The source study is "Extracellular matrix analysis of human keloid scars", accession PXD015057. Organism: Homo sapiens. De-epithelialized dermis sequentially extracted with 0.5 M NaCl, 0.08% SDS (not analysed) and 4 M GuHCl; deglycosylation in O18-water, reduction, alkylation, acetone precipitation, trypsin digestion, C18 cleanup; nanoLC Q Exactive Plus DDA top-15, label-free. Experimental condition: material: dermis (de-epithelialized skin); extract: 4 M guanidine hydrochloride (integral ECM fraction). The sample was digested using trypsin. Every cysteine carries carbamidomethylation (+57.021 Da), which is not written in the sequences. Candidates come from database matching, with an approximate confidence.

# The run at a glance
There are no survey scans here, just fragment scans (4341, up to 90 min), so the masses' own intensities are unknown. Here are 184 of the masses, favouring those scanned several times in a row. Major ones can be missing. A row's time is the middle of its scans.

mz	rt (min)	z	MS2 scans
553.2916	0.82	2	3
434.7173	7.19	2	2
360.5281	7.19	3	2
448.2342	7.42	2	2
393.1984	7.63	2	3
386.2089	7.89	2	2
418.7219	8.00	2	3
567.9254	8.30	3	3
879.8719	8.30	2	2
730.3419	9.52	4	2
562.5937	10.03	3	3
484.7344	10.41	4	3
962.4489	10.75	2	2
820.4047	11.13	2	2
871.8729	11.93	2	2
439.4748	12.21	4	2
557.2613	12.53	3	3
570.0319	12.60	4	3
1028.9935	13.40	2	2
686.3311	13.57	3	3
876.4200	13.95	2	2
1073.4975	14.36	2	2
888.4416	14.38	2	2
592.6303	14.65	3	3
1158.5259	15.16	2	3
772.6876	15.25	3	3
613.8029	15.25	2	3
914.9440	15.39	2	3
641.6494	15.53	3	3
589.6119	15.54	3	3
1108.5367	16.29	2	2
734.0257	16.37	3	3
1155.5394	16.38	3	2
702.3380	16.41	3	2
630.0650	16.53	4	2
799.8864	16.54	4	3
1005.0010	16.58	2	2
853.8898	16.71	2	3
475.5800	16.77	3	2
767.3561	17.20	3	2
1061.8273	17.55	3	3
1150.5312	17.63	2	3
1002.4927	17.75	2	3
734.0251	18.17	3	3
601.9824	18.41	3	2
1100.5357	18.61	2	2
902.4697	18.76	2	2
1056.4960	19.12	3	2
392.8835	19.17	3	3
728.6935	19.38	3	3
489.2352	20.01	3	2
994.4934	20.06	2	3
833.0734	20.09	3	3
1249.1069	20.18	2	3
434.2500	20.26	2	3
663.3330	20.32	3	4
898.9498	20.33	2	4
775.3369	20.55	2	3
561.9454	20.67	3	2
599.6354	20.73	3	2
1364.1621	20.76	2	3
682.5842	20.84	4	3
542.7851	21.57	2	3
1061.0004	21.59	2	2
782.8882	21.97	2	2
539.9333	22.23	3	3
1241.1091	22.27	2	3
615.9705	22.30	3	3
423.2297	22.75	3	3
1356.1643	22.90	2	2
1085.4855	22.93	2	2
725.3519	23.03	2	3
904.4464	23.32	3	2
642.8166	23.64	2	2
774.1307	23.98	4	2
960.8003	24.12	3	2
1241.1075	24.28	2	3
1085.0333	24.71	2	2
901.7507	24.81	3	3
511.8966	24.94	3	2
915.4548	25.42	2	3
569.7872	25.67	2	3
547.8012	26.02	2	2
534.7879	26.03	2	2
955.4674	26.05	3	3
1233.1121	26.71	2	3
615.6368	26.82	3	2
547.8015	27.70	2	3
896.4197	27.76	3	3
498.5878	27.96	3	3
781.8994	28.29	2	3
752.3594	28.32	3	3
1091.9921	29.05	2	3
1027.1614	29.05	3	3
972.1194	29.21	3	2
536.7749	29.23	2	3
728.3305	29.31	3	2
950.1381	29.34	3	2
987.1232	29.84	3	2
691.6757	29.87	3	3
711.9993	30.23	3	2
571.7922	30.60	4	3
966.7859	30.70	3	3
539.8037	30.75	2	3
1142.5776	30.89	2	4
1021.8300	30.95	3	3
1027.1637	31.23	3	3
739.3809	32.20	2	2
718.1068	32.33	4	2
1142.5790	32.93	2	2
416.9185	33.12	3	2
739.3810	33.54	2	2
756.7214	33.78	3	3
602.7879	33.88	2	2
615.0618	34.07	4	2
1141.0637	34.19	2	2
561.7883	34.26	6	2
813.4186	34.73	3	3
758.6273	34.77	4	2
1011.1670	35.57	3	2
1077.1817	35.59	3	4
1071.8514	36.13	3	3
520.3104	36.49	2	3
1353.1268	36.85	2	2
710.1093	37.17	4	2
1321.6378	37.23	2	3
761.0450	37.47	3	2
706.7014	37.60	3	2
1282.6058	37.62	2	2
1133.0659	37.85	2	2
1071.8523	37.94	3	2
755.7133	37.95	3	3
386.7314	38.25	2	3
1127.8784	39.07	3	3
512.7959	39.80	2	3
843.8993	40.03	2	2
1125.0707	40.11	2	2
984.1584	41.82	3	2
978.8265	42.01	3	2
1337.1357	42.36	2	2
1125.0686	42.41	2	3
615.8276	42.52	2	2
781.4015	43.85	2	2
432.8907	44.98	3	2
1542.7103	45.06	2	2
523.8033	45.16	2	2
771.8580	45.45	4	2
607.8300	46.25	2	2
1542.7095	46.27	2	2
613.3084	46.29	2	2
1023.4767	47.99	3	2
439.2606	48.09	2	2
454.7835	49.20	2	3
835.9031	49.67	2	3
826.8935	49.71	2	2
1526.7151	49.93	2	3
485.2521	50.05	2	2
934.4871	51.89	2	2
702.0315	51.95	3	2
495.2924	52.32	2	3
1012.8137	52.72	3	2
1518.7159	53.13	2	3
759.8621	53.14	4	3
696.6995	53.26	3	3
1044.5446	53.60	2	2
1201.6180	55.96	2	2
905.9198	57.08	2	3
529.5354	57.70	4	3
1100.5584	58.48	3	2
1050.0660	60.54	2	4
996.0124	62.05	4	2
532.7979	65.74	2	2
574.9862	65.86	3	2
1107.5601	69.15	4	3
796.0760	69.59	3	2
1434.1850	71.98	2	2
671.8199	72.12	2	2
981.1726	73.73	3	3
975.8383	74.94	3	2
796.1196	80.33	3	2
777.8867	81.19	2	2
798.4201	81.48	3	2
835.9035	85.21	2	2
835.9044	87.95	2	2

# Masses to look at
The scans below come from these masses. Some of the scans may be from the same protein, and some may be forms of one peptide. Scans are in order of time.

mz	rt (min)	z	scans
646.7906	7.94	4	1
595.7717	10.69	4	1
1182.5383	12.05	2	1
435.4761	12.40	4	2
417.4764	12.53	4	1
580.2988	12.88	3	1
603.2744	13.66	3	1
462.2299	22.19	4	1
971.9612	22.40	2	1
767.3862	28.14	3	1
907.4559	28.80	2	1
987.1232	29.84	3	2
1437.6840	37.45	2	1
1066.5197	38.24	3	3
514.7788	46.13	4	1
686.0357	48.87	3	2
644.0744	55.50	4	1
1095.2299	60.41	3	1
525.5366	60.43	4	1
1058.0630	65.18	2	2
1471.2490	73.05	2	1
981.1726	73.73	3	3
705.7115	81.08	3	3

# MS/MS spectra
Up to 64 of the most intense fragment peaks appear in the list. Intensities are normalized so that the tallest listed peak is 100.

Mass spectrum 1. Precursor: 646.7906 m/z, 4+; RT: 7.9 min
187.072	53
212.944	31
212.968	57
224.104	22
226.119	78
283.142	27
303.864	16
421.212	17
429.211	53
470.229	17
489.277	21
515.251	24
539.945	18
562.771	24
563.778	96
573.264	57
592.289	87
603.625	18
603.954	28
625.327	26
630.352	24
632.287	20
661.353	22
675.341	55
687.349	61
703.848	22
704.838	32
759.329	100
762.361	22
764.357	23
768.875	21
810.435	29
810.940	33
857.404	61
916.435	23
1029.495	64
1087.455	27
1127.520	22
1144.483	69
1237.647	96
Fragment matches:
mz,ion
489.277,y4
675.341,y6
762.361,y7
916.435,y9
1029.495,y10
515.251,y10^2+
1127.520,y23^2+
187.072,b2
573.264,b6
759.329,b8
1087.455,b12
1144.483,b13
421.212,y8-H2O^2+
562.771,y11-H2O^2+
429.211,NKGE internal
Possible peptides:
1. GESGNKGEP[Oxidation]GSAGP[Oxidation]QGP[Oxidation]P[Oxidation]GPSGEEGKR 0.35
Protein: Collagen alpha-2(I) chain (COL1A2, P08123), if the peptide is right

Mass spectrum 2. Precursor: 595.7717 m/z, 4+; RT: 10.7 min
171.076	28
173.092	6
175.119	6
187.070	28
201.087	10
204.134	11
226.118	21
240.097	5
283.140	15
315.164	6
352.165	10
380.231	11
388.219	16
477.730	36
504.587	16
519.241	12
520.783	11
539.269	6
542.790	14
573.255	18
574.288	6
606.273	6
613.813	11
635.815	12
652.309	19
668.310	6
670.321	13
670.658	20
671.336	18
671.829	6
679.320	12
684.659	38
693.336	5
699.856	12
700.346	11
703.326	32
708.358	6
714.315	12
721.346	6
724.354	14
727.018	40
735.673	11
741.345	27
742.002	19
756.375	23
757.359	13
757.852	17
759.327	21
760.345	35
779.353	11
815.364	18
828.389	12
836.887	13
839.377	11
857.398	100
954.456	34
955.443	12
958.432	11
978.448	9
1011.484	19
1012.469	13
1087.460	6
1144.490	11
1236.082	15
Fragment matches:
mz,ion
204.134,y2
519.241,y5
606.273,y6
703.326,y7
352.165,y7^2+
760.345,y8
857.398,y9
954.456,y10
477.730,y10^2+
1011.484,y11
187.070,b2
573.255,b6
759.327,b8
1087.460,b12
1144.490,b13
839.377,b19^2+
315.164,y3-H2O
226.118,AGP internal
283.140,GPQ internal
Possible peptides:
1. GESGNKGEP[Oxidation]GSAGPQGPPGPSGEEGK 0.70
Protein: Collagen alpha-2(I) chain (COL1A2, P08123), if the peptide is right

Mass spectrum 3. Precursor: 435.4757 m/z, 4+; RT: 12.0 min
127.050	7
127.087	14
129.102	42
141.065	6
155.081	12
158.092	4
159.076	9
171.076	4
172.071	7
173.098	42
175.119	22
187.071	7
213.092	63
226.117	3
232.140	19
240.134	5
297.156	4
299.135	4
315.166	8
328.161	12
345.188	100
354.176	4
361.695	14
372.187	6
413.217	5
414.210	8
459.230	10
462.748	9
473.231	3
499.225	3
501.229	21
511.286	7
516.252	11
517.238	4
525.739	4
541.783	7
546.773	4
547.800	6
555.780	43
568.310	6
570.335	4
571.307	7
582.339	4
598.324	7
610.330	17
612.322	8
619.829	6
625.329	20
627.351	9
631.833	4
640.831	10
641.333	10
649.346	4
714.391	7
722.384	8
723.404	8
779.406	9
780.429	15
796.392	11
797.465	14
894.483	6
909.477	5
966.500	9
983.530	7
Fragment matches:
mz,ion
175.119,y1
232.140,y2
345.188,y3
173.098,y3^2+
459.230,y4
516.252,y5
571.307,y11^2+
619.829,y12^2+
187.071,b2
315.166,b3
372.187,b4
501.229,b5
462.748,b9^2+
555.780,b11^2+
612.322,b12^2+
640.831,b13^2+
158.092,y1-NH3
499.225,y5-NH3
297.156,b3-H2O
354.176,b4-H2O
546.773,b11-H2O^2+
631.833,b13-H2O^2+
159.076,a2
127.087,PG-CO internal
155.081,PG internal
171.076,P[Oxidation]G internal
172.071,GN internal
610.330,PGLRGE internal
641.333,b13^2+ iso1
Possible peptides:
1. GEKGEPGLRGEIGNP[Oxidation]GR 0.90
Protein: Collagen alpha-2(I) chain (COL1A2, P08123)

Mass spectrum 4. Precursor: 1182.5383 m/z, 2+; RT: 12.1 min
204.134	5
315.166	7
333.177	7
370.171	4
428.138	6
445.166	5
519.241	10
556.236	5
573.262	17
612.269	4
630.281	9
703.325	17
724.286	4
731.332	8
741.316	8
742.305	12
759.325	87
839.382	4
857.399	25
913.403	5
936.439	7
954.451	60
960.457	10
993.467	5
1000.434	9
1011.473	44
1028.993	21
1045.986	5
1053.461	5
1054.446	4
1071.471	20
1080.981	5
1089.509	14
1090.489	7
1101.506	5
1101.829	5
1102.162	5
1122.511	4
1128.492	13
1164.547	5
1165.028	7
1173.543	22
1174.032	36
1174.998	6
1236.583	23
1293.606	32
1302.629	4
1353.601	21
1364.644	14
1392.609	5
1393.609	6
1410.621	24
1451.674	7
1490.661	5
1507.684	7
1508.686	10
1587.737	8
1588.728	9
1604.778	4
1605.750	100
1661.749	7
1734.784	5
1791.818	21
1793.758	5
Fragment matches:
mz,ion
204.134,y2
333.177,y3
519.241,y5
703.325,y7
857.399,y9
954.451,y10
1011.473,y11
1236.583,y13
1293.606,y14
1364.644,y15
1451.674,y16
1508.686,y17
1605.750,y18
1734.784,y19
1791.818,y20
960.457,y21^2+
1045.986,y23^2+
1089.509,y24^2+
445.166,b5
573.262,b6
630.281,b7
759.325,b8
913.403,b10
1000.434,b11
1071.471,b12
1128.492,b13
1353.601,b15
1410.621,b16
1507.684,b17
1661.749,b19
1080.981,b24^2+
315.166,y3-H2O
839.382,y9-H2O
936.439,y10-H2O
993.467,y11-H2O
1122.511,y12-NH3
1587.737,y18-H2O
1588.728,y18-NH3
428.138,b5-NH3
556.236,b6-NH3
612.269,b7-H2O
741.316,b8-H2O
742.305,b8-NH3
1053.461,b12-H2O
1054.446,b12-NH3
1392.609,b16-H2O
1393.609,b16-NH3
1490.661,b17-NH3
731.332,a8
1174.032,precursor-NH3^2+
370.171,PGSAG internal
Possible peptides:
1. GESGNKGEPGSAGPQGPPGPSGEEGK 0.99
Protein: Collagen alpha-2(I) chain (COL1A2, P08123)

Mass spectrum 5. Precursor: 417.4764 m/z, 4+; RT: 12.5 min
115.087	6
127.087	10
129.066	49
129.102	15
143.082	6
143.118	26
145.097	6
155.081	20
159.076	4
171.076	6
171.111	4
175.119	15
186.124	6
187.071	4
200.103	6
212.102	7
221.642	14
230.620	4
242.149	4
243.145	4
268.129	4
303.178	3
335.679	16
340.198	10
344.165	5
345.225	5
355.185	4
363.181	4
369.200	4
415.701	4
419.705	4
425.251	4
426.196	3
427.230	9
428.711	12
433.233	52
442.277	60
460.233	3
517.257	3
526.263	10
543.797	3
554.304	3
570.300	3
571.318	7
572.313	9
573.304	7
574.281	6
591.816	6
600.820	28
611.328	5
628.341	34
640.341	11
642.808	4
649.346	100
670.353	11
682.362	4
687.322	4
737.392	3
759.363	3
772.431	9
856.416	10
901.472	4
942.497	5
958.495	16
Fragment matches: none made
Possible peptides: unidentified

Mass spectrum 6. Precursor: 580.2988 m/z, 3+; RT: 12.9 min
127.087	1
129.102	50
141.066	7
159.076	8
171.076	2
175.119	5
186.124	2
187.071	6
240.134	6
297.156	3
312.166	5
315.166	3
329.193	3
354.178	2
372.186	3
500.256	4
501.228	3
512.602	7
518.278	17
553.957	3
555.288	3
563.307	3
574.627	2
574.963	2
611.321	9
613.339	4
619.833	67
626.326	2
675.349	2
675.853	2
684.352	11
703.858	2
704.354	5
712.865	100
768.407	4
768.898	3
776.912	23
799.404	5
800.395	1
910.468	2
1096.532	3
The same neutral mass as scan 3, in a different charge state. A modification may sit on another residue here, which would move the fragments between the two sites. Shared peaks include that scan's b2, b3, b4, b5, y1 and y12^2+.
Fragment matches:
mz,ion
175.119,y1
329.193,y3
500.256,y5
613.339,y6
799.404,y8
563.307,y11^2+
619.833,y12^2+
684.352,y13^2+
712.865,y14^2+
776.912,y15^2+
518.278,y15^3+
187.071,b2
315.166,b3
372.186,b4
501.228,b5
312.166,y3-NH3
675.349,y13-H2O^2+
703.858,y14-H2O^2+
704.354,y14-NH3^2+
297.156,b3-H2O
354.178,b4-H2O
159.076,a2
574.627,precursor-NH3^3+
171.076,P[Oxidation]G internal
186.124,KG internal
626.326,P[Oxidation]GLRGE internal
574.963,precursor-NH3^3+ iso1
675.853,y13-H2O^2+ iso1
Possible peptides:
1. GEKGEP[Oxidation]GLRGEIGNPGR 0.90
Protein: Collagen alpha-2(I) chain (COL1A2, P08123)

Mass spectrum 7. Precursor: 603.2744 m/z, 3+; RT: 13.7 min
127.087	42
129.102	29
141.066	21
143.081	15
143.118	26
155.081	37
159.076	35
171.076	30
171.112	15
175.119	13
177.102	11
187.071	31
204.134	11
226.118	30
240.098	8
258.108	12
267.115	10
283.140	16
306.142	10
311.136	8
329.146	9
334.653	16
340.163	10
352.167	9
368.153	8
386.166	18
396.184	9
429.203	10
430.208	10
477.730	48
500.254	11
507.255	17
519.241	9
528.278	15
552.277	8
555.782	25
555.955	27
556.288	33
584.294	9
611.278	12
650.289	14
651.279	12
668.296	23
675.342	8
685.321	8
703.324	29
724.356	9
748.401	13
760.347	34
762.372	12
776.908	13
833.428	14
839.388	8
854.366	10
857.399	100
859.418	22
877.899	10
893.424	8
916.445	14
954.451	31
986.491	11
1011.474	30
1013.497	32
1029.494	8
Fragment matches:
mz,ion
204.134,y2
519.241,y5
703.324,y7
352.167,y7^2+
760.347,y8
857.399,y9
429.203,y9^2+
954.451,y10
477.730,y10^2+
1011.474,y11
187.071,b2
854.366,b10
129.102,y1-H2O
685.321,y7-H2O
839.388,y9-H2O
651.279,b8-H2O
159.076,a2
226.118,AGP internal
240.098,P[Oxidation]GS-H2O internal
258.108,P[Oxidation]GS internal
283.140,GPQ internal
329.146,P[Oxidation]GSA internal
340.163,GPQG internal
386.166,P[Oxidation]GSAG internal
396.184,PGPSG internal
Possible peptides:
1. GEP[Oxidation]GSAGPQGPPGPSGEEGK 0.35
Protein: Collagen alpha-2(I) chain (COL1A2, P08123), if the peptide is right

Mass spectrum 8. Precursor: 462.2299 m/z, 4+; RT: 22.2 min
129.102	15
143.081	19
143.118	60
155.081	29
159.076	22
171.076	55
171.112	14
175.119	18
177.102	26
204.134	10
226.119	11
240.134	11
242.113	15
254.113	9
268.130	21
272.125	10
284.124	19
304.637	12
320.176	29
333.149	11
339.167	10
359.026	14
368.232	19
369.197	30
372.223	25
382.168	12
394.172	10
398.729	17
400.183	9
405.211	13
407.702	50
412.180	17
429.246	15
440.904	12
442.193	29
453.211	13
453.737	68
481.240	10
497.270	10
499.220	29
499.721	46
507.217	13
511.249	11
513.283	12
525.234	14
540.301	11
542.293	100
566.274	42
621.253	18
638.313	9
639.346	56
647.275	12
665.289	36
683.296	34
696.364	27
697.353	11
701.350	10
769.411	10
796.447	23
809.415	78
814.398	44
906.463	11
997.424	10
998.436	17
Fragment matches:
mz,ion
204.134,y2
372.223,y4
429.246,y5
542.293,y6
639.346,y7
320.176,y7^2+
696.364,y8
809.415,y9
405.211,y9^2+
906.463,y10
453.737,y10^2+
159.076,b2
272.125,b3
442.193,b5
683.296,b8
129.102,y1-H2O
254.113,b3-H2O
665.289,b8-H2O
226.119,GPA internal
242.113,GPS internal
268.130,P[Oxidation]GP internal
284.124,GP[Oxidation]P[Oxidation] internal
339.167,P[Oxidation]GPA internal
412.180,P[Oxidation]GPSG internal
Possible peptides:
1. TGP[Oxidation]P[Oxidation]GPSGISGPP[Oxidation]GPP[Oxidation]GPAGK 0.70
Protein: Collagen alpha-2(I) chain (COL1A2, P08123), if the peptide is right

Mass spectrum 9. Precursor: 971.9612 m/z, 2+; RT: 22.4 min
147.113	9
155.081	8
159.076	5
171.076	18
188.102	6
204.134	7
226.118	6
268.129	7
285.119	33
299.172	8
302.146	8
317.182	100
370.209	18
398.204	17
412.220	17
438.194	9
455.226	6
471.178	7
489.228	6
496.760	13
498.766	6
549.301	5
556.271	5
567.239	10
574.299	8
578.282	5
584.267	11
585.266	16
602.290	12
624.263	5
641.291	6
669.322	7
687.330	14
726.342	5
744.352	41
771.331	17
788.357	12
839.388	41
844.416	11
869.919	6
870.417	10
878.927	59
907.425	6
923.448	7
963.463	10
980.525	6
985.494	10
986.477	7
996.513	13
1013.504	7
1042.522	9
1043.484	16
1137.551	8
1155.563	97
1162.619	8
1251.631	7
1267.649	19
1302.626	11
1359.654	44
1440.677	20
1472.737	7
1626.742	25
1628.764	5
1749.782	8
Fragment matches:
mz,ion
147.113,y1
204.134,y2
317.182,y3
489.228,y5
687.330,y7
744.352,y8
985.494,y10
1042.522,y11
1155.563,y12
578.282,y12^2+
1302.626,y13
1359.654,y14
1472.737,y15
878.927,y18^2+
471.178,b5
584.267,b6
641.291,b7
788.357,b8
1626.742,b17
299.172,y3-H2O
669.322,y7-H2O
726.342,y8-H2O
1137.551,y12-H2O
869.919,y18-H2O^2+
870.417,y18-NH3^2+
567.239,b6-NH3
624.263,b7-NH3
771.331,b8-NH3
159.076,a2
556.271,a6
155.081,GP internal
171.076,P[Oxidation]G internal
285.119,P[Oxidation]GN internal
398.204,P[Oxidation]GNI internal
412.220,P[Oxidation]GP[Oxidation]K internal
455.226,P[Oxidation]GNIG internal
602.290,P[Oxidation]GNIGF internal
Possible peptides:
1. GEP[Oxidation]GNIGFP[Oxidation]GP[Oxidation]KGPTGDP[Oxidation]GK 0.70
Protein: Collagen alpha-2(I) chain (COL1A2, P08123), if the peptide is right

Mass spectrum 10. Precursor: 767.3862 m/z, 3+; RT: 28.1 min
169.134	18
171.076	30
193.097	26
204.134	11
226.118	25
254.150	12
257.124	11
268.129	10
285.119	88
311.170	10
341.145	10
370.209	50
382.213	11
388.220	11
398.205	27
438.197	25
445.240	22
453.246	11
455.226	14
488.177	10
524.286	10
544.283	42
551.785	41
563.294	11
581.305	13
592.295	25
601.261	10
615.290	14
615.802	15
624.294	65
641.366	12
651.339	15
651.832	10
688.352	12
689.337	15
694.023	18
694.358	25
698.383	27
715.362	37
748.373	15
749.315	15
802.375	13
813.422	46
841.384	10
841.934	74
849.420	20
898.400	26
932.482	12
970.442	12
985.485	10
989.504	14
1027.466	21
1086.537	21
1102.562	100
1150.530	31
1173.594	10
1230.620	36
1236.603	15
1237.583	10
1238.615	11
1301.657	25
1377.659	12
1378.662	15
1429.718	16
Fragment matches:
mz,ion
204.134,y2
388.220,y4
445.240,y5
641.366,y7
698.383,y8
1102.562,y12
551.785,y12^2+
1173.594,y13
1230.620,y14
1301.657,y15
651.339,y15^2+
1429.718,y17
715.362,y17^2+
813.422,y19^2+
841.934,y20^2+
694.023,y24^3+
748.373,y25^3+
370.209,y4-H2O
488.177,b5-NH3
601.261,b6-NH3
193.097,a2
254.150,GPV internal
257.124,GAAG internal
268.129,P[Oxidation]GP internal
285.119,P[Oxidation]GN internal
311.170,GPVG internal
398.205,P[Oxidation]GNI internal
453.246,PVGAAG internal
455.226,P[Oxidation]GNIG internal
694.358,y24^3+ iso1
Possible peptides:
1. GYP[Oxidation]GNIGPVGAAGAP[Oxidation]GPHGPVGP[Oxidation]AGK 0.70
Protein: Collagen alpha-2(I) chain (COL1A2, P08123), if the peptide is right

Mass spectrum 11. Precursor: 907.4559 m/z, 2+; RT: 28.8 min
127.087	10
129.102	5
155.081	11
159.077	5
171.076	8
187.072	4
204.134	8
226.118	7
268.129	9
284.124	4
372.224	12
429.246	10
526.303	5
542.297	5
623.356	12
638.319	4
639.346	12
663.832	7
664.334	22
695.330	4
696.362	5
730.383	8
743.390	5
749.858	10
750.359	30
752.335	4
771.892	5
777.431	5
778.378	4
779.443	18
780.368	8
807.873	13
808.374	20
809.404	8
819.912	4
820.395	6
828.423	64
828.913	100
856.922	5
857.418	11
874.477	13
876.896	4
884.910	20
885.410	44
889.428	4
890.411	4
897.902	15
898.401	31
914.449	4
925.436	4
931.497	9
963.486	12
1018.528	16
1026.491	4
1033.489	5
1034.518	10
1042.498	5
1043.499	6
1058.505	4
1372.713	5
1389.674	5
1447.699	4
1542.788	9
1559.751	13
Fragment matches:
mz,ion
204.134,y2
372.224,y4
429.246,y5
526.303,y6
623.356,y7
777.431,y9
874.477,y10
931.497,y11
1018.528,y12
1372.713,y16
1542.788,y18
771.892,y18^2+
828.423,y19^2+
856.922,y20^2+
159.077,b2
129.102,y1-H2O
819.912,y19-NH3^2+
778.378,b9-H2O
226.118,GPA internal
268.129,P[Oxidation]GP internal
284.124,GP[Oxidation]P[Oxidation] internal
Possible peptides:
1. TGP[Oxidation]P[Oxidation]GPSGISGPPGPPGPAGK 0.75
Protein: Collagen alpha-2(I) chain (COL1A2, P08123), if the peptide is right

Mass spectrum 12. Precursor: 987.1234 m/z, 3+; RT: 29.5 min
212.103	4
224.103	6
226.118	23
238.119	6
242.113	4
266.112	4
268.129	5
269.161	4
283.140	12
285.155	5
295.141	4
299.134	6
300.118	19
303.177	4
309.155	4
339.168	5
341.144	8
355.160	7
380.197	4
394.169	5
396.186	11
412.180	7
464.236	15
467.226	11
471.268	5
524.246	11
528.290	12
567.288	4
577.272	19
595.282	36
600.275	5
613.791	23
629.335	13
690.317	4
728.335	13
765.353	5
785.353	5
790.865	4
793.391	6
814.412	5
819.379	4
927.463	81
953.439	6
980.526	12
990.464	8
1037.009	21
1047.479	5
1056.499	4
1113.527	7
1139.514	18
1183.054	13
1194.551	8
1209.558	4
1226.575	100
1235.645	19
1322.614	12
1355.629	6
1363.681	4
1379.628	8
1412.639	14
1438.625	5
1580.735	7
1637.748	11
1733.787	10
Fragment matches:
mz,ion
303.177,y3
471.268,y5
528.290,y6
629.335,y7
814.412,y9
927.463,y10
464.236,y10^2+
1056.499,y11
1113.527,y12
1226.575,y13
613.791,y13^2+
1355.629,y14
1412.639,y15
1580.735,y17
790.865,y17^2+
1637.748,y18
819.379,y18^2+
1183.054,y25^2+
268.129,b3
396.186,b5
467.226,b6
524.246,b7
595.282,b8
765.353,b10
990.464,b12
1047.479,b13
1194.551,b14
1322.614,b15
1379.628,b16
1733.787,b20
1209.558,y13-NH3
577.272,b8-H2O
690.317,b9-H2O
567.288,a8
226.118,PQ internal
242.113,P[Oxidation]GA internal
283.140,GPQ internal
299.134,P[Oxidation]GQ internal
300.118,GEP[Oxidation] internal
339.168,PP[Oxidation]GA internal
355.160,PAGE internal
600.275,P[Oxidation]GPQGF internal
Possible peptides:
1. GPP[Oxidation]GAAGAP[Oxidation]GPQGFQGPAGEP[Oxidation]GEP[Oxidation]GQTGPAGAR 0.70
Protein: Collagen alpha-2(I) chain (COL1A2, P08123), if the peptide is right

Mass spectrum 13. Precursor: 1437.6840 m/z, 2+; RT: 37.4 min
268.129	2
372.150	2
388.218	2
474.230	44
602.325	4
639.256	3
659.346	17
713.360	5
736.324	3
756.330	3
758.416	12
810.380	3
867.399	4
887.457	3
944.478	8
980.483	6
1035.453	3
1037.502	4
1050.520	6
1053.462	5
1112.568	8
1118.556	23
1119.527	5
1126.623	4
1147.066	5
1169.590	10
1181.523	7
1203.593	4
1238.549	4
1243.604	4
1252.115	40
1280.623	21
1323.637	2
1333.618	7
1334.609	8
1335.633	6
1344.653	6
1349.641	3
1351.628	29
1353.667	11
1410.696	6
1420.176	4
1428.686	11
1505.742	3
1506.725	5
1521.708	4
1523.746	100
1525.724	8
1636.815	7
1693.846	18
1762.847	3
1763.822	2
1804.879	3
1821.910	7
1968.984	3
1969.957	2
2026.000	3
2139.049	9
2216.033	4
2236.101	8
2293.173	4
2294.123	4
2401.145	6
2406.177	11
Fragment matches:
mz,ion
474.230,y4
602.325,y5
659.346,y6
758.416,y7
887.457,y8
944.478,y9
1112.568,y11
1169.590,y12
1353.667,y14
1410.696,y15
1523.746,y16
1636.815,y17
1693.846,y18
1821.910,y19
1968.984,y20
2026.000,y21
2139.049,y22
2236.101,y23
1118.556,y23^2+
1147.066,y24^2+
2406.177,y25
1203.593,y25^2+
1252.115,y26^2+
1280.623,y27^2+
1344.653,y28^2+
372.150,b4
736.324,b8
1053.462,b11
1181.523,b12
1238.549,b13
1351.628,b14
1521.708,b16
2216.033,b24
2401.145,b26
1505.742,y16-H2O
1506.725,y16-NH3
1804.879,y19-NH3
1243.604,y26-NH3^2+
1035.453,b11-H2O
1333.618,b14-H2O
1334.609,b14-NH3
1323.637,a14
1428.686,precursor-H2O^2+
268.129,GPP[Oxidation] internal
Possible peptides:
1. GEQGPP[Oxidation]GPP[Oxidation]GFQGLP[Oxidation]GPSGPAGEVGKP[Oxidation]GER 0.75
Protein: Collagen alpha-2(I) chain (COL1A2, P08123), if the peptide is right

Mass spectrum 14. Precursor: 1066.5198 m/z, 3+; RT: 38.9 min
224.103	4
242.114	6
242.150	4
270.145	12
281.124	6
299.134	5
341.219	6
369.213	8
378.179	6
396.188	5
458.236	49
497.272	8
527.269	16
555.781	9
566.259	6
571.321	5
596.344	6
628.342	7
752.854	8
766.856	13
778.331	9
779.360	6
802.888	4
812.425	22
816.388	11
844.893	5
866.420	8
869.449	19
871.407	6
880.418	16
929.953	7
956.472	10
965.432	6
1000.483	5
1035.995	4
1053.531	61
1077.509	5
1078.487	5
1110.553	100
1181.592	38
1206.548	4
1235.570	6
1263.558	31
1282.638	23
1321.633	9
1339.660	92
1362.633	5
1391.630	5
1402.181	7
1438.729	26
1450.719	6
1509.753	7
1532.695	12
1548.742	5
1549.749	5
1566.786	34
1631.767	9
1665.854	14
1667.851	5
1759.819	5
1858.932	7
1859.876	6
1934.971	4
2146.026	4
Fragment matches:
mz,ion
458.236,y4
571.321,y5
628.342,y6
812.425,y8
869.449,y9
956.472,y10
1053.531,y11
527.269,y11^2+
1110.553,y12
555.781,y12^2+
1181.592,y13
1282.638,y14
1339.660,y15
1438.729,y16
1509.753,y17
1566.786,y18
1665.854,y19
242.114,b3
299.134,b4
396.188,b5
566.259,b7
778.331,b9
1263.558,b14
1532.695,b17
766.856,b17^2+
1631.767,b18
816.388,b18^2+
844.893,b19^2+
1759.819,b20
880.418,b20^2+
929.953,b21^2+
1549.749,y18-NH3
224.103,b3-H2O
281.124,b4-H2O
378.179,b5-H2O
871.407,b20-H2O^2+
1035.995,b24-NH3^2+
1235.570,a14
270.145,P[Oxidation]GV internal
369.213,P[Oxidation]GVV internal
497.272,P[Oxidation]GVVGA internal
Possible peptides:
1. GPSGPP[Oxidation]GPDGNKGEP[Oxidation]GVVGAVGTAGPSGPSGLPGER 0.70
Protein: Collagen alpha-2(I) chain (COL1A2, P08123), if the peptide is right

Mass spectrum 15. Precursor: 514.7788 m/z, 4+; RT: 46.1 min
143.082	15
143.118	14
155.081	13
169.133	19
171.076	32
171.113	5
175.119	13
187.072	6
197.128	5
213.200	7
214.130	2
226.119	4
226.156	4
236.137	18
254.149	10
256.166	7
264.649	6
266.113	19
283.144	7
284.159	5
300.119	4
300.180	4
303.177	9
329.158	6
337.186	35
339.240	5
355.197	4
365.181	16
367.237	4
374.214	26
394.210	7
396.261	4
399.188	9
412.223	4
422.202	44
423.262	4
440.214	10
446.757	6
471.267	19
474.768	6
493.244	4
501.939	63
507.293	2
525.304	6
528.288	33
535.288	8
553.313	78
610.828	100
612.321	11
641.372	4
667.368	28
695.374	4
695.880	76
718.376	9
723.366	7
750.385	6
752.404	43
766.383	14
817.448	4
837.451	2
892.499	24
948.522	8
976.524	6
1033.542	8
Fragment matches:
mz,ion
175.119,y1
303.177,y3
374.214,y4
471.267,y5
236.137,y5^2+
528.288,y6
264.649,y6^2+
641.372,y7
892.499,y10
446.757,y10^2+
553.313,y12^2+
610.828,y13^2+
667.368,y14^2+
695.880,y15^2+
752.404,y16^2+
501.939,y16^3+
837.451,y18^2+
187.072,b2
440.214,b5
723.366,b8
266.113,b3-H2O
365.181,b4-H2O
422.202,b5-H2O
535.288,b6-H2O
695.374,a8
143.082,P[Oxidation]G-CO internal
143.118,GL-CO internal
155.081,GP internal
169.133,PV-CO internal
171.076,P[Oxidation]G internal
171.113,GL internal
197.128,PV internal
214.130,GR internal
226.119,GPA internal
254.149,GPV internal
284.159,GLP[Oxidation] internal
329.158,DGR internal
399.188,P[Oxidation]GID internal
Possible peptides:
1. EGPVGLP[Oxidation]GIDGRPGPIGPAGAR 0.90
Protein: Collagen alpha-2(I) chain (COL1A2, P08123)

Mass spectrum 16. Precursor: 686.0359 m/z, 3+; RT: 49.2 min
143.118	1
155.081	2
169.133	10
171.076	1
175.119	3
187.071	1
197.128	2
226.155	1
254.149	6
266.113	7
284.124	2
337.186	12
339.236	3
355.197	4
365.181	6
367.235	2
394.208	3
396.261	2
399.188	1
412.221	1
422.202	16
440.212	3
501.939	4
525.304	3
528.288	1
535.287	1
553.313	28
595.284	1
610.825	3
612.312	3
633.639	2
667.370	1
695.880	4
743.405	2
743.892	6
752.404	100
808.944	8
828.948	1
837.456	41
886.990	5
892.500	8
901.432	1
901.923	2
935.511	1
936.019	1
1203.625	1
The same neutral mass as scan 15, at another charge, but 3 min later. Shared peaks include scan 15's y6, y10, y12^2+, y13^2+, y14^2+, y15^2+, y16^2+ and y18^2+.
Fragment matches:
mz,ion
175.119,y1
528.288,y6
892.500,y10
553.313,y12^2+
610.825,y13^2+
667.370,y14^2+
695.880,y15^2+
752.404,y16^2+
808.944,y17^2+
837.456,y18^2+
886.990,y19^2+
935.511,y20^2+
187.071,b2
284.124,b3
440.212,b5
1203.625,y13-NH3
743.405,y16-H2O^2+
743.892,y16-NH3^2+
828.948,y18-NH3^2+
266.113,b3-H2O
365.181,b4-H2O
422.202,b5-H2O
535.287,b6-H2O
412.221,a5
155.081,GP internal
169.133,PV-CO internal
171.076,P[Oxidation]G internal
197.128,PV internal
254.149,GPV internal
367.235,PVGL internal
399.188,P[Oxidation]GID internal
612.312,P[Oxidation]GIDGR internal
936.019,y20^2+ iso1
Possible peptides:
1. EGPVGLP[Oxidation]GIDGRPGPIGPAGAR 0.90
Protein: Collagen alpha-2(I) chain (COL1A2, P08123)

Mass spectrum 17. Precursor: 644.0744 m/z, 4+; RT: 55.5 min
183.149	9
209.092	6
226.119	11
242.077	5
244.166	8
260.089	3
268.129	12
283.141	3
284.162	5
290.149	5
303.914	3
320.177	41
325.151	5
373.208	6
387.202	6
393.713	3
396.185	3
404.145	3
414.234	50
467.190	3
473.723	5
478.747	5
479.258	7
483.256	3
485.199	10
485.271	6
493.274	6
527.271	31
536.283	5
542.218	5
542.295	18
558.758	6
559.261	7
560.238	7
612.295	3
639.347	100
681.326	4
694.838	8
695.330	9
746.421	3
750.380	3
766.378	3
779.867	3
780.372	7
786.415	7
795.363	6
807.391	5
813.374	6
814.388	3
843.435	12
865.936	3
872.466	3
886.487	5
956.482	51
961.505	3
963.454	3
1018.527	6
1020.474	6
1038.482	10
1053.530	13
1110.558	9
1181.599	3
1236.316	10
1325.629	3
Fragment matches:
mz,ion
244.166,y2
414.234,y4
485.271,y5
542.295,y6
639.347,y7
320.177,y7^2+
786.415,y8
393.713,y8^2+
843.435,y9
956.482,y10
478.747,y10^2+
1053.530,y11
527.271,y11^2+
1110.558,y12
1181.599,y13
1325.629,y15
260.089,b3
404.145,b5
560.238,b7
813.374,b10
1038.482,b13
284.162,y3-NH3
242.077,b3-H2O
485.199,b6-H2O
542.218,b7-H2O
795.363,b10-H2O
963.454,b12-H2O
1020.474,b13-H2O
226.119,GPA internal
268.129,GPP[Oxidation] internal
283.141,GPAG internal
325.151,GPP[Oxidation]G internal
396.185,PGAP[Oxidation]G internal
479.258,PVGPAG internal
483.256,PIGSAG internal
493.274,PAGPIG internal
Possible peptides:
1. GSDGSVGPVGPAGPIGSAGPP[Oxidation]GFPGAP[Oxidation]GPK 0.40
Protein: Collagen alpha-2(I) chain (COL1A2, P08123), if the peptide is right

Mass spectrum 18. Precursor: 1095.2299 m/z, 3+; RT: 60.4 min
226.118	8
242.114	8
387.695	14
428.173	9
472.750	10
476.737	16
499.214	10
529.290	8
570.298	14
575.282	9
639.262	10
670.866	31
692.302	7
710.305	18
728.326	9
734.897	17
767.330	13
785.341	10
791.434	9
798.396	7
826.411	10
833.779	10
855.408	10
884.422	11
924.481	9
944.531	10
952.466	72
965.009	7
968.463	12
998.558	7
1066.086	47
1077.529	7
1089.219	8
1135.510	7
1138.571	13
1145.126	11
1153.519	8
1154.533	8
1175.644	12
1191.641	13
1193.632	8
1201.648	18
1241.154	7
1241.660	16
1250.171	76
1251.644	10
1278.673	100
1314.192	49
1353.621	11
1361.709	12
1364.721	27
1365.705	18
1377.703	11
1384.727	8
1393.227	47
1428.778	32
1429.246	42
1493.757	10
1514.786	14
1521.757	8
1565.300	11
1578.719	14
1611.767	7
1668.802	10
Fragment matches:
mz,ion
387.695,y7^2+
472.750,y9^2+
529.290,y10^2+
670.866,y13^2+
734.897,y15^2+
791.434,y16^2+
1066.086,y22^2+
1145.126,y24^2+
1201.648,y25^2+
1250.171,y26^2+
1278.673,y27^2+
1314.192,y28^2+
1364.721,y29^2+
1393.227,y30^2+
1428.778,y31^2+
1521.757,y33^2+
1565.300,y34^2+
242.114,b3
428.173,b5
499.214,b6
728.326,b9
785.341,b10
1153.519,b14
1241.154,y26-H2O^2+
1241.660,y26-NH3^2+
1384.727,y30-NH3^2+
639.262,b8-H2O
710.305,b9-H2O
767.330,b10-H2O
1135.510,b14-H2O
1089.219,precursor-H2O^3+
226.118,PQ internal
Possible peptides:
1. GPSGEAGTAGPP[Oxidation]GTPGPQGLLGAP[Oxidation]GILGLP[Oxidation]GSRGER 0.40
Protein: Collagen alpha-2(I) chain (COL1A2, P08123), if the peptide is right

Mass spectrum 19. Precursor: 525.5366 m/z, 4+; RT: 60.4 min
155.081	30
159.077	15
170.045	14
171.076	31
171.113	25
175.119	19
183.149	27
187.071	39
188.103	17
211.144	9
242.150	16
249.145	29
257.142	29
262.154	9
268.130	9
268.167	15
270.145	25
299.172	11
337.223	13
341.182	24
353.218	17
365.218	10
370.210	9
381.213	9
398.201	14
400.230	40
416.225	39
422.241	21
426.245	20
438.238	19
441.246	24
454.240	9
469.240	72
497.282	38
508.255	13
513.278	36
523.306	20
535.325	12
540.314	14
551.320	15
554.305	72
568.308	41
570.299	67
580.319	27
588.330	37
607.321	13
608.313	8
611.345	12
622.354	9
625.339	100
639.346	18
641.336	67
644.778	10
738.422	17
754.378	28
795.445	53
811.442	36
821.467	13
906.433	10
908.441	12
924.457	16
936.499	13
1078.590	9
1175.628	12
Fragment matches: none made
Possible peptides: unidentified

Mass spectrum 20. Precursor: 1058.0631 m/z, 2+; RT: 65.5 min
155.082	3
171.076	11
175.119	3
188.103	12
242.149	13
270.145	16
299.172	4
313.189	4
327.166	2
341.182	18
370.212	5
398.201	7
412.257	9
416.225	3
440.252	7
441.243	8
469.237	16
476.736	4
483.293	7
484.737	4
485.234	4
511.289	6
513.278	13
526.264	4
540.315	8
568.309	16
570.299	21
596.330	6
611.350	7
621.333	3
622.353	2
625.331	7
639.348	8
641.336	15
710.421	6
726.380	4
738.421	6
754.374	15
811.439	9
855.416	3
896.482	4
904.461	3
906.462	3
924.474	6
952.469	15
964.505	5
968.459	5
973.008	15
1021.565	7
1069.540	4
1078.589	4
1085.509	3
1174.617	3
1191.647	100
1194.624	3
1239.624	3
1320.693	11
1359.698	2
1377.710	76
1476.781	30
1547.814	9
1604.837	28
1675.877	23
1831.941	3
Fragment matches: none made
Possible peptides: no confident match

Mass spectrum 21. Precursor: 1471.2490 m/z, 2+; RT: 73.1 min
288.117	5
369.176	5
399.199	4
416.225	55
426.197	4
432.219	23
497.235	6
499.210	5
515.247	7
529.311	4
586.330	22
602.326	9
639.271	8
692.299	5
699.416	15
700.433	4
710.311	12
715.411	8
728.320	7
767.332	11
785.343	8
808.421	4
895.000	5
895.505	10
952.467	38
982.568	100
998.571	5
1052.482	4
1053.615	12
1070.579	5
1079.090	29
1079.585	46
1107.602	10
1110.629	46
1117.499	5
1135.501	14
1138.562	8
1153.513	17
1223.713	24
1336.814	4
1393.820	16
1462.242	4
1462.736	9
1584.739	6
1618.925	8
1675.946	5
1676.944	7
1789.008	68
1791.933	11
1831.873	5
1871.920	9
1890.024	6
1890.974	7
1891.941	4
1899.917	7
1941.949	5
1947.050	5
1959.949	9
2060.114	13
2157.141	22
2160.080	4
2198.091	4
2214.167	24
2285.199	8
Fragment matches:
mz,ion
416.225,y4
529.311,y5
586.330,y6
699.416,y7
982.568,y10
1053.615,y11
1110.629,y12
1223.713,y13
1336.814,y14
1393.820,y15
1618.925,y17
1675.946,y18
1789.008,y19
895.000,y19^2+
1890.024,y20
1947.050,y21
2060.114,y22
2157.141,y23
1079.090,y23^2+
2214.167,y24
1107.602,y24^2+
2285.199,y25
499.210,b6
728.320,b9
785.343,b10
1052.482,b13
1153.513,b14
1831.873,b21
1959.949,b23
399.199,y4-NH3
1070.579,y23-NH3^2+
639.271,b8-H2O
710.311,b9-H2O
767.332,b10-H2O
1135.501,b14-H2O
1941.949,b23-H2O
1462.242,precursor-H2O^2+
1462.736,precursor-NH3^2+
369.176,PP[Oxidation]GT internal
895.505,y19^2+ iso1
1079.585,y23^2+ iso1
1676.944,y18 iso1
Possible peptides:
1. GPSGEAGTAGPP[Oxidation]GTP[Oxidation]GPQGLLGAP[Oxidation]GILGLPGSR 0.70
Protein: Collagen alpha-2(I) chain (COL1A2, P08123), if the peptide is right

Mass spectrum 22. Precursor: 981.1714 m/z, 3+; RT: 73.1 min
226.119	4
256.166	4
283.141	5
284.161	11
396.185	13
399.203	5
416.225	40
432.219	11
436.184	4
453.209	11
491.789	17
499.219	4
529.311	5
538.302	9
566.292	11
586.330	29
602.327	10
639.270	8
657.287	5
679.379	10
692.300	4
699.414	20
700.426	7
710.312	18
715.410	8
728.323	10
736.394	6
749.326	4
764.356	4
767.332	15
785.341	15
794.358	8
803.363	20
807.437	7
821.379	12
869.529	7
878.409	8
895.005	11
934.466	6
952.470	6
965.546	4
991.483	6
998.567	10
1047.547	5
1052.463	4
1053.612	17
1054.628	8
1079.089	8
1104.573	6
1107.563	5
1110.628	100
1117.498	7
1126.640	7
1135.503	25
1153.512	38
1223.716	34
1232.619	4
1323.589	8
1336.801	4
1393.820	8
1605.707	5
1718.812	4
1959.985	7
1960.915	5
Fragment matches:
mz,ion
416.225,y4
529.311,y5
586.330,y6
699.414,y7
869.529,y9
491.789,y10^2+
1053.612,y11
1110.628,y12
1223.716,y13
1336.801,y14
1393.820,y15
895.005,y19^2+
1079.089,y23^2+
499.219,b6
657.287,b8
728.323,b9
785.341,b10
1052.463,b13
1153.512,b14
1323.589,b16
1605.707,b19
1718.812,b20
399.203,y4-NH3
965.546,y10-NH3
639.270,b8-H2O
710.312,b9-H2O
767.332,b10-H2O
1135.503,b14-H2O
226.119,PQ internal
283.141,GPQ internal
284.161,P[Oxidation]GI internal
453.209,P[Oxidation]GPQG internal
566.292,P[Oxidation]GPQGL internal
Possible peptides:
1. GPSGEAGTAGPP[Oxidation]GTP[Oxidation]GPQGLLGAP[Oxidation]GILGLPGSR 0.70
Protein: Collagen alpha-2(I) chain (COL1A2, P08123), if the peptide is right

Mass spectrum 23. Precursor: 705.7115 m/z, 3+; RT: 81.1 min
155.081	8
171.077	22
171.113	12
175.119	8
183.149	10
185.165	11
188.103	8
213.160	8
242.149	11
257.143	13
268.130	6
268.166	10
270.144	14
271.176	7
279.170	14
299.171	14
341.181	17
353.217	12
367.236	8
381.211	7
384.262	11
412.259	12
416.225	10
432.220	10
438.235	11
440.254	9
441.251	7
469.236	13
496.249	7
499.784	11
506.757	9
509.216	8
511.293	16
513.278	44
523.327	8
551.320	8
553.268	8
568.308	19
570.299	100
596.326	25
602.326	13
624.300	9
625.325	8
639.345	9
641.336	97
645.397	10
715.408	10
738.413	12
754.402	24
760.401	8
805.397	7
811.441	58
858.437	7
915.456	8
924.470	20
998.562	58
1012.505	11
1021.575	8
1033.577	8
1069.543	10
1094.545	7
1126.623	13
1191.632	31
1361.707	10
Fragment matches:
mz,ion
175.119,y1
416.225,y4
513.278,y5
257.143,y5^2+
570.299,y6
641.336,y7
811.441,y9
1021.575,y11
596.326,y13^2+
171.113,b2
341.181,b4
440.254,b5
568.308,b7
639.345,b8
738.413,b9
924.470,b11
1094.545,b13
1361.707,b16
496.249,y5-NH3
553.268,y6-NH3
155.081,GP internal
171.077,P[Oxidation]G internal
242.149,GIA internal
268.130,P[Oxidation]GP internal
268.166,GPL internal
270.144,P[Oxidation]GV internal
299.171,VAGA internal
381.211,P[Oxidation]GPL internal
438.235,P[Oxidation]GPLG internal
551.320,P[Oxidation]GPLGI internal
Possible peptides:
1. GLP[Oxidation]GVAGAVGEP[Oxidation]GPLGIAGPP[Oxidation]GAR 0.75
Protein: Collagen alpha-2(I) chain (COL1A2, P08123), if the peptide is right

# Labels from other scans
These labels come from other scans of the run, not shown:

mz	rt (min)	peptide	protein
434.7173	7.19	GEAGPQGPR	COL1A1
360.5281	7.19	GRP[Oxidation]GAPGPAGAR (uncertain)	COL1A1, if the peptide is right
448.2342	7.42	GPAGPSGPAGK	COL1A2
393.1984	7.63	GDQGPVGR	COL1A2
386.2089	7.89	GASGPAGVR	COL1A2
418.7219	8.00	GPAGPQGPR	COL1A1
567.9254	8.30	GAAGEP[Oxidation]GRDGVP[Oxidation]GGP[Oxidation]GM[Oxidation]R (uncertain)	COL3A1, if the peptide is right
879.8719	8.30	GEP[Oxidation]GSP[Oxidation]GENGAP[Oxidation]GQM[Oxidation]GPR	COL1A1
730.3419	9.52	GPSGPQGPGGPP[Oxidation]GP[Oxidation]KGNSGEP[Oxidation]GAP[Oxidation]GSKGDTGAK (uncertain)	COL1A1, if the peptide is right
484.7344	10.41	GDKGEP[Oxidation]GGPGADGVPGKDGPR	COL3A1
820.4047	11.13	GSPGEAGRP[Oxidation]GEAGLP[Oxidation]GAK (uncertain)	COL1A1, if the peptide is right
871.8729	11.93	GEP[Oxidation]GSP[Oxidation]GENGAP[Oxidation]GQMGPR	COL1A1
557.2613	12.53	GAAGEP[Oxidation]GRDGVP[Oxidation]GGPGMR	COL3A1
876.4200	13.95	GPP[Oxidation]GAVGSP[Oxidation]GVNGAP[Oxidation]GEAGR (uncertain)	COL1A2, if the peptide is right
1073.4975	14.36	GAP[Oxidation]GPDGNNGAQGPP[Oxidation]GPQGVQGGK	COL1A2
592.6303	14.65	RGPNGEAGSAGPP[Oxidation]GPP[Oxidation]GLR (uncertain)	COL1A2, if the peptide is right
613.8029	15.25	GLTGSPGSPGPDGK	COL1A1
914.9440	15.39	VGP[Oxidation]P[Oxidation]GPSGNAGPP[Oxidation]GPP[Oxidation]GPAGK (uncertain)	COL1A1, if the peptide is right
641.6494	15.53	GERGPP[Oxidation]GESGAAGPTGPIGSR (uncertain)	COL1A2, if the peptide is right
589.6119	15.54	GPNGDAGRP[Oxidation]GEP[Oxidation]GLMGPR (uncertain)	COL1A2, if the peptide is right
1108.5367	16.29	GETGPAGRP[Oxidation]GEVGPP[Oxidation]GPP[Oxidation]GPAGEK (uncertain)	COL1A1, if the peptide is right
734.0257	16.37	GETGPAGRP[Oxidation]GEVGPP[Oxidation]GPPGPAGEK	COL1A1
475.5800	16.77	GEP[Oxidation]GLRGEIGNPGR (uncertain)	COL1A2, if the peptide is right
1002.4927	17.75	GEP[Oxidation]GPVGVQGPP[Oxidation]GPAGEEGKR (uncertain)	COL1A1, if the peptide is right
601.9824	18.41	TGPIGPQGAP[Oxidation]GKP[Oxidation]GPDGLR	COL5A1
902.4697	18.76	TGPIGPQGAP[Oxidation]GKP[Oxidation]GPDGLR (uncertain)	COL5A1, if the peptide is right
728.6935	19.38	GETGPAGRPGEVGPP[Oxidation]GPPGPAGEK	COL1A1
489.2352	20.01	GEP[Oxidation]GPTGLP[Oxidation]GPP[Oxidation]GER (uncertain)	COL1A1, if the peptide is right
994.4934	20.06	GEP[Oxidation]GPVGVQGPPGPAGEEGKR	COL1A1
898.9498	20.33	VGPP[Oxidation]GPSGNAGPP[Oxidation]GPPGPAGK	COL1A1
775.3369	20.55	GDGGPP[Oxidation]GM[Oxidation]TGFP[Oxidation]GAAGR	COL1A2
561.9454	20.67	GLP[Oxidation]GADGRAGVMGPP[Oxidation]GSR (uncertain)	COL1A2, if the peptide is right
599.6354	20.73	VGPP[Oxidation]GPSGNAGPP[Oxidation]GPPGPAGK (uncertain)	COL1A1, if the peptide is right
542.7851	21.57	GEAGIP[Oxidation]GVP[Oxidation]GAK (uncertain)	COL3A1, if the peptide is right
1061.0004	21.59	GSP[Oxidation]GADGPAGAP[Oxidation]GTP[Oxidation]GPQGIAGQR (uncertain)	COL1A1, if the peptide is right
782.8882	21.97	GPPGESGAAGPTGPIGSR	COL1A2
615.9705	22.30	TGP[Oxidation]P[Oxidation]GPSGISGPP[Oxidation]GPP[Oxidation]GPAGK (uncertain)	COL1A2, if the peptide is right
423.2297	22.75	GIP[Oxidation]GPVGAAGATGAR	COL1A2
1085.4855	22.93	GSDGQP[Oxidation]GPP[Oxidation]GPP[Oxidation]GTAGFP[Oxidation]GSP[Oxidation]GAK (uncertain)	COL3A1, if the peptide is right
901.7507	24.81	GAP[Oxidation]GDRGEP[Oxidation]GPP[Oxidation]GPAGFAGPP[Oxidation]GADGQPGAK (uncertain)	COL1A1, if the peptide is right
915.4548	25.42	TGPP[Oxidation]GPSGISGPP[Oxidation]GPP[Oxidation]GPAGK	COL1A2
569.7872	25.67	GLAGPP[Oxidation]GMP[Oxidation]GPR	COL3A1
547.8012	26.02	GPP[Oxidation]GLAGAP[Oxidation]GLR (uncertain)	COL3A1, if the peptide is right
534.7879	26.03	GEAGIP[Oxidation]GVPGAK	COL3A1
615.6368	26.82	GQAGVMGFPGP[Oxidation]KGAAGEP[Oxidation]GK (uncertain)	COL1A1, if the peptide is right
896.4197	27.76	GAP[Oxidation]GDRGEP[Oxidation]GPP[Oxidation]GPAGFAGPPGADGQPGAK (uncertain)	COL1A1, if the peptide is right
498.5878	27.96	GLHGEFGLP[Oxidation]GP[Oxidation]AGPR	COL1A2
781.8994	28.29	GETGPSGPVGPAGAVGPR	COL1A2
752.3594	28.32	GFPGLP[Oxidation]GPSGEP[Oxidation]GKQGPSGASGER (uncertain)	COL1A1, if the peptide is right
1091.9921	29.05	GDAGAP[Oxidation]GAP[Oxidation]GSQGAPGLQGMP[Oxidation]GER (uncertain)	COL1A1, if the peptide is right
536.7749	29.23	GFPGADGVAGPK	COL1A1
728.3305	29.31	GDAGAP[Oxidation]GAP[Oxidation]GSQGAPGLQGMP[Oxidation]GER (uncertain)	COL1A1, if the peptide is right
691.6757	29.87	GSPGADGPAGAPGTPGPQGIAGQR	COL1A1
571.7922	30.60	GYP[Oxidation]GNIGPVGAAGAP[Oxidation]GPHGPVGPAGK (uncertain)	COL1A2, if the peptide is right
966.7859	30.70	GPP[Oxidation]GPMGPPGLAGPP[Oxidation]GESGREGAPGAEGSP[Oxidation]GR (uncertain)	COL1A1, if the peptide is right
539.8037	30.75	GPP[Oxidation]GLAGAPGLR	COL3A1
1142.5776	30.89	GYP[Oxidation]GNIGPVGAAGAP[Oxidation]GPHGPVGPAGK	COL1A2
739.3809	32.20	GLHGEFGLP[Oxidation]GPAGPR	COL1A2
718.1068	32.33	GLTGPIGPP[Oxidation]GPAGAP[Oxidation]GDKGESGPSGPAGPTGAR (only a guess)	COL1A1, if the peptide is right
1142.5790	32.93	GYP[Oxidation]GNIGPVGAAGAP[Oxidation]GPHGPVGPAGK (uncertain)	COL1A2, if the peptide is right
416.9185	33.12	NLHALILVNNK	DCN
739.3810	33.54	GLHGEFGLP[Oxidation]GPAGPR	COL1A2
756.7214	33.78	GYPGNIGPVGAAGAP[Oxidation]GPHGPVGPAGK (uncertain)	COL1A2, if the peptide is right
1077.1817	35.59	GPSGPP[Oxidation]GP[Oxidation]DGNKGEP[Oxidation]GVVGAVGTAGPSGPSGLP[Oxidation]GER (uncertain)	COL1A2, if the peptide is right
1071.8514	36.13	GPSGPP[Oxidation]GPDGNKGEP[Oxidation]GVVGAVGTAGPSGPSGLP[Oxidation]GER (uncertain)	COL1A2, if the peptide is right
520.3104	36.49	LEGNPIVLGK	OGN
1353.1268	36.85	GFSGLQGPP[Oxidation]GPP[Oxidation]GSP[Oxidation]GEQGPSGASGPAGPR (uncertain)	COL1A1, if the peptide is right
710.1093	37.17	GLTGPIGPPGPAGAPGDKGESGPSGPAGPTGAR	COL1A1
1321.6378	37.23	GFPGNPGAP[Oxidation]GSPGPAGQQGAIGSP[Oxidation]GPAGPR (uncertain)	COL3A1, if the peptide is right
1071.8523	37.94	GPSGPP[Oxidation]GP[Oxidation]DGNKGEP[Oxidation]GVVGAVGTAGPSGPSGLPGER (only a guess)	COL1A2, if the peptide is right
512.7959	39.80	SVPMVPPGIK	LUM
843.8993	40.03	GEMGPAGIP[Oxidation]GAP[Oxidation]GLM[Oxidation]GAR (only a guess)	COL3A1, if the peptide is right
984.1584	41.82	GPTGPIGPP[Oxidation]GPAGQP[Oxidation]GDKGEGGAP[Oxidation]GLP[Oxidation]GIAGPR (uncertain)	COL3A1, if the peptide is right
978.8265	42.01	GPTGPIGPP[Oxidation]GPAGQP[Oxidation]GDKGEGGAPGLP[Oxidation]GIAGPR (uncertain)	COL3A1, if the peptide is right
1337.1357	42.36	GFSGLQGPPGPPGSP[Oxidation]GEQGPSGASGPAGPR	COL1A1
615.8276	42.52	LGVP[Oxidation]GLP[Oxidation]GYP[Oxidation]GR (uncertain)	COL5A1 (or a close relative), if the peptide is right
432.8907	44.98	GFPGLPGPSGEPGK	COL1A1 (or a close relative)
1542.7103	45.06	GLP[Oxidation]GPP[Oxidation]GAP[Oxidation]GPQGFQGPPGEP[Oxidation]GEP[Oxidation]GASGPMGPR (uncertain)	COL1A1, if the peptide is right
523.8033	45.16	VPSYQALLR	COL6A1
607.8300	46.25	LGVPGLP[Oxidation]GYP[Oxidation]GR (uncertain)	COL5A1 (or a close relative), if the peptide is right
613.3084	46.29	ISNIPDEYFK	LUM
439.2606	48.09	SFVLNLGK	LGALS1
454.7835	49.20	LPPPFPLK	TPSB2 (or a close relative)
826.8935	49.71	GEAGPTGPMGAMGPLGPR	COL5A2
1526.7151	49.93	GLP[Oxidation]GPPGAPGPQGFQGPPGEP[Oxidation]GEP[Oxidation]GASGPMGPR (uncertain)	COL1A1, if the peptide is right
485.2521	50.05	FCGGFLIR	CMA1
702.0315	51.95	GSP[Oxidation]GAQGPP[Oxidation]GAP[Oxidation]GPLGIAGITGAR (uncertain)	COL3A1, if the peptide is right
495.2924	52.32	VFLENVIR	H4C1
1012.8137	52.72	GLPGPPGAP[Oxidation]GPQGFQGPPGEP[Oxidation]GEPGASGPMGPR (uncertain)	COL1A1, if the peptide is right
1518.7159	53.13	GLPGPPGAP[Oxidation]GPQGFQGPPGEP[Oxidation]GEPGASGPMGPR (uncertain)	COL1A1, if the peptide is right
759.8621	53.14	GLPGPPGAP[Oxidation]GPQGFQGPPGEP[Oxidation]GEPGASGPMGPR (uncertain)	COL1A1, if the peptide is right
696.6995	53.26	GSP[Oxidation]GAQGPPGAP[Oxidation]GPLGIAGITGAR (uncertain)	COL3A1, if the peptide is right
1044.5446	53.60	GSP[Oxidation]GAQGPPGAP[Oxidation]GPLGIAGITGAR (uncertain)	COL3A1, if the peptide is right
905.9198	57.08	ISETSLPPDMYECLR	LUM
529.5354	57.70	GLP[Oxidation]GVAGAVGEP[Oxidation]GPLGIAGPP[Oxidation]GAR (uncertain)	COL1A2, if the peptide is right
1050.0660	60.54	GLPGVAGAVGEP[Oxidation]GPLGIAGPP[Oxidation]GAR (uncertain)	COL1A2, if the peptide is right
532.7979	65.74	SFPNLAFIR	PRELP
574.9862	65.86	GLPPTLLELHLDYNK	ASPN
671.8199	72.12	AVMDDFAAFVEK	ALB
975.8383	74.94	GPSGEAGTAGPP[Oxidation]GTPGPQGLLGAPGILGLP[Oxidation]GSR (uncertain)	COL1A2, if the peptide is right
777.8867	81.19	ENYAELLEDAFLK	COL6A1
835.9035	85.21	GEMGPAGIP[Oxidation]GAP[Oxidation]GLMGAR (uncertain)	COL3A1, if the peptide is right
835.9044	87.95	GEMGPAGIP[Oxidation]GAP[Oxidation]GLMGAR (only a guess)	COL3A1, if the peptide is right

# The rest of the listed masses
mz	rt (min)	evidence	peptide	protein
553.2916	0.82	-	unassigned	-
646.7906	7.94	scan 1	GESGNKGEP[Oxidation]GSAGP[Oxidation]QGP[Oxidation]P[Oxidation]GPSGEEGKR (only a guess)	COL1A2, if the peptide is right
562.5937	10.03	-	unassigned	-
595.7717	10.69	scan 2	GESGNKGEP[Oxidation]GSAGPQGPPGPSGEEGK (uncertain)	COL1A2, if the peptide is right
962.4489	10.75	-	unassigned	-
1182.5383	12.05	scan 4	GESGNKGEPGSAGPQGPPGPSGEEGK	COL1A2
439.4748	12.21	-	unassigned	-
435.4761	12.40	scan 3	GEKGEPGLRGEIGNP[Oxidation]GR	COL1A2
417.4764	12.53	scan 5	unassigned	-
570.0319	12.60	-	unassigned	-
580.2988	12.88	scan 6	GEKGEP[Oxidation]GLRGEIGNPGR	COL1A2
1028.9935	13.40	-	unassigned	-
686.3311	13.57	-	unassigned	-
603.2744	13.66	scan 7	GEP[Oxidation]GSAGPQGPPGPSGEEGK (only a guess)	COL1A2, if the peptide is right
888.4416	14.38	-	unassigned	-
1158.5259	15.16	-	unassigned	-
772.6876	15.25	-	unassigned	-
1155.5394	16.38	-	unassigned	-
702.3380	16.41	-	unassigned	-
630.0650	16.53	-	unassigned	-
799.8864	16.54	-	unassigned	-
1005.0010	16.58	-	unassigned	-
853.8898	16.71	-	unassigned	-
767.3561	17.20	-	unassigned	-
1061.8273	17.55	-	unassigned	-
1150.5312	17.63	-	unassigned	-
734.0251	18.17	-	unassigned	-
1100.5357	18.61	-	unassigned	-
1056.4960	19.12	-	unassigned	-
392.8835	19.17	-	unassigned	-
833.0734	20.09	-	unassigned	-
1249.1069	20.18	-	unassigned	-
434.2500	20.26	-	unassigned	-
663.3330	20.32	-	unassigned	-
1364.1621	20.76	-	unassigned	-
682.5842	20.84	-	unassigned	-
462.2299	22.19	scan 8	TGP[Oxidation]P[Oxidation]GPSGISGPP[Oxidation]GPP[Oxidation]GPAGK (uncertain)	COL1A2, if the peptide is right
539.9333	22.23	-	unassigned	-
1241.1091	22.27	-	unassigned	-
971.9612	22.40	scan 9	GEP[Oxidation]GNIGFP[Oxidation]GP[Oxidation]KGPTGDP[Oxidation]GK (uncertain)	COL1A2, if the peptide is right
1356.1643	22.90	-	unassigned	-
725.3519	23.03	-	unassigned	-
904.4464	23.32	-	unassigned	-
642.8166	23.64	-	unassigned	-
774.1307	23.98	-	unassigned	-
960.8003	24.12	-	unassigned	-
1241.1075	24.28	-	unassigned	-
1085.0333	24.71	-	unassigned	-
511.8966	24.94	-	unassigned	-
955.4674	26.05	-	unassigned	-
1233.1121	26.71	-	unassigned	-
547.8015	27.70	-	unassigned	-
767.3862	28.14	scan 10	GYP[Oxidation]GNIGPVGAAGAP[Oxidation]GPHGPVGP[Oxidation]AGK (uncertain)	COL1A2, if the peptide is right
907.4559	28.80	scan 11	TGP[Oxidation]P[Oxidation]GPSGISGPPGPPGPAGK (uncertain)	COL1A2, if the peptide is right
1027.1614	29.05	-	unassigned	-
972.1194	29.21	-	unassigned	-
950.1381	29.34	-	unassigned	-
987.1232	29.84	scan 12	GPP[Oxidation]GAAGAP[Oxidation]GPQGFQGPAGEP[Oxidation]GEP[Oxidation]GQTGPAGAR (uncertain)	COL1A2, if the peptide is right
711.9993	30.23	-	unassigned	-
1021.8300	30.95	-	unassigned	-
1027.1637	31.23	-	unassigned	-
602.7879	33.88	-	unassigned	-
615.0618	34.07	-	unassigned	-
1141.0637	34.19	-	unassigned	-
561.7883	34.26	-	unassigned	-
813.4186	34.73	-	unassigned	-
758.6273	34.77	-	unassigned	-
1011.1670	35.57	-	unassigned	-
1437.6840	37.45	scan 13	GEQGPP[Oxidation]GPP[Oxidation]GFQGLP[Oxidation]GPSGPAGEVGKP[Oxidation]GER (uncertain)	COL1A2, if the peptide is right
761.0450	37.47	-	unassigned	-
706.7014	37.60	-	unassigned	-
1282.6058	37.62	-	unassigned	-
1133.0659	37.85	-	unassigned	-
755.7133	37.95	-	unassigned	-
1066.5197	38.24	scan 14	GPSGPP[Oxidation]GPDGNKGEP[Oxidation]GVVGAVGTAGPSGPSGLPGER (uncertain)	COL1A2, if the peptide is right
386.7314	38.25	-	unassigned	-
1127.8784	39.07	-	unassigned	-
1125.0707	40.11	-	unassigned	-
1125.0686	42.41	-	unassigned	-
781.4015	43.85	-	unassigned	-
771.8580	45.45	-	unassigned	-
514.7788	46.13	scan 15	EGPVGLP[Oxidation]GIDGRPGPIGPAGAR	COL1A2
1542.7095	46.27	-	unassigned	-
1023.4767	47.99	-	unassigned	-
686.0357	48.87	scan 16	EGPVGLP[Oxidation]GIDGRPGPIGPAGAR	COL1A2
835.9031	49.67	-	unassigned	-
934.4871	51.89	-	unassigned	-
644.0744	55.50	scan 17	GSDGSVGPVGPAGPIGSAGPP[Oxidation]GFPGAP[Oxidation]GPK (only a guess)	COL1A2, if the peptide is right
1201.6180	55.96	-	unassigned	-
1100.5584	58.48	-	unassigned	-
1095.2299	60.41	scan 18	GPSGEAGTAGPP[Oxidation]GTPGPQGLLGAP[Oxidation]GILGLP[Oxidation]GSRGER (only a guess)	COL1A2, if the peptide is right
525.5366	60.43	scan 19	unassigned	-
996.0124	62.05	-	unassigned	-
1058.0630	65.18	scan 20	unassigned	-
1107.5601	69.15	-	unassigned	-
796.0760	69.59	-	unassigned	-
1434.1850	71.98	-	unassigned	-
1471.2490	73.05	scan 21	GPSGEAGTAGPP[Oxidation]GTP[Oxidation]GPQGLLGAP[Oxidation]GILGLPGSR (uncertain)	COL1A2, if the peptide is right
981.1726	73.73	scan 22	GPSGEAGTAGPP[Oxidation]GTP[Oxidation]GPQGLLGAP[Oxidation]GILGLPGSR (uncertain)	COL1A2, if the peptide is right
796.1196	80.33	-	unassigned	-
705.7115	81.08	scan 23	GLP[Oxidation]GVAGAVGEP[Oxidation]GPLGIAGPP[Oxidation]GAR (uncertain)	COL1A2, if the peptide is right
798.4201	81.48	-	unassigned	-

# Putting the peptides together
- Scans 3, 4, 6, 15 and 16: 3 peptides of Collagen alpha-2(I) chain (COL1A2, P08123). These scans cover residues 355-380, 465-486 and 655-671 of its 1366 residues. Scans 1, 2, 7, 8, 9, 10, 11, 12, 13, 14, 17, 18, 21, 22 and 23 may belong here too.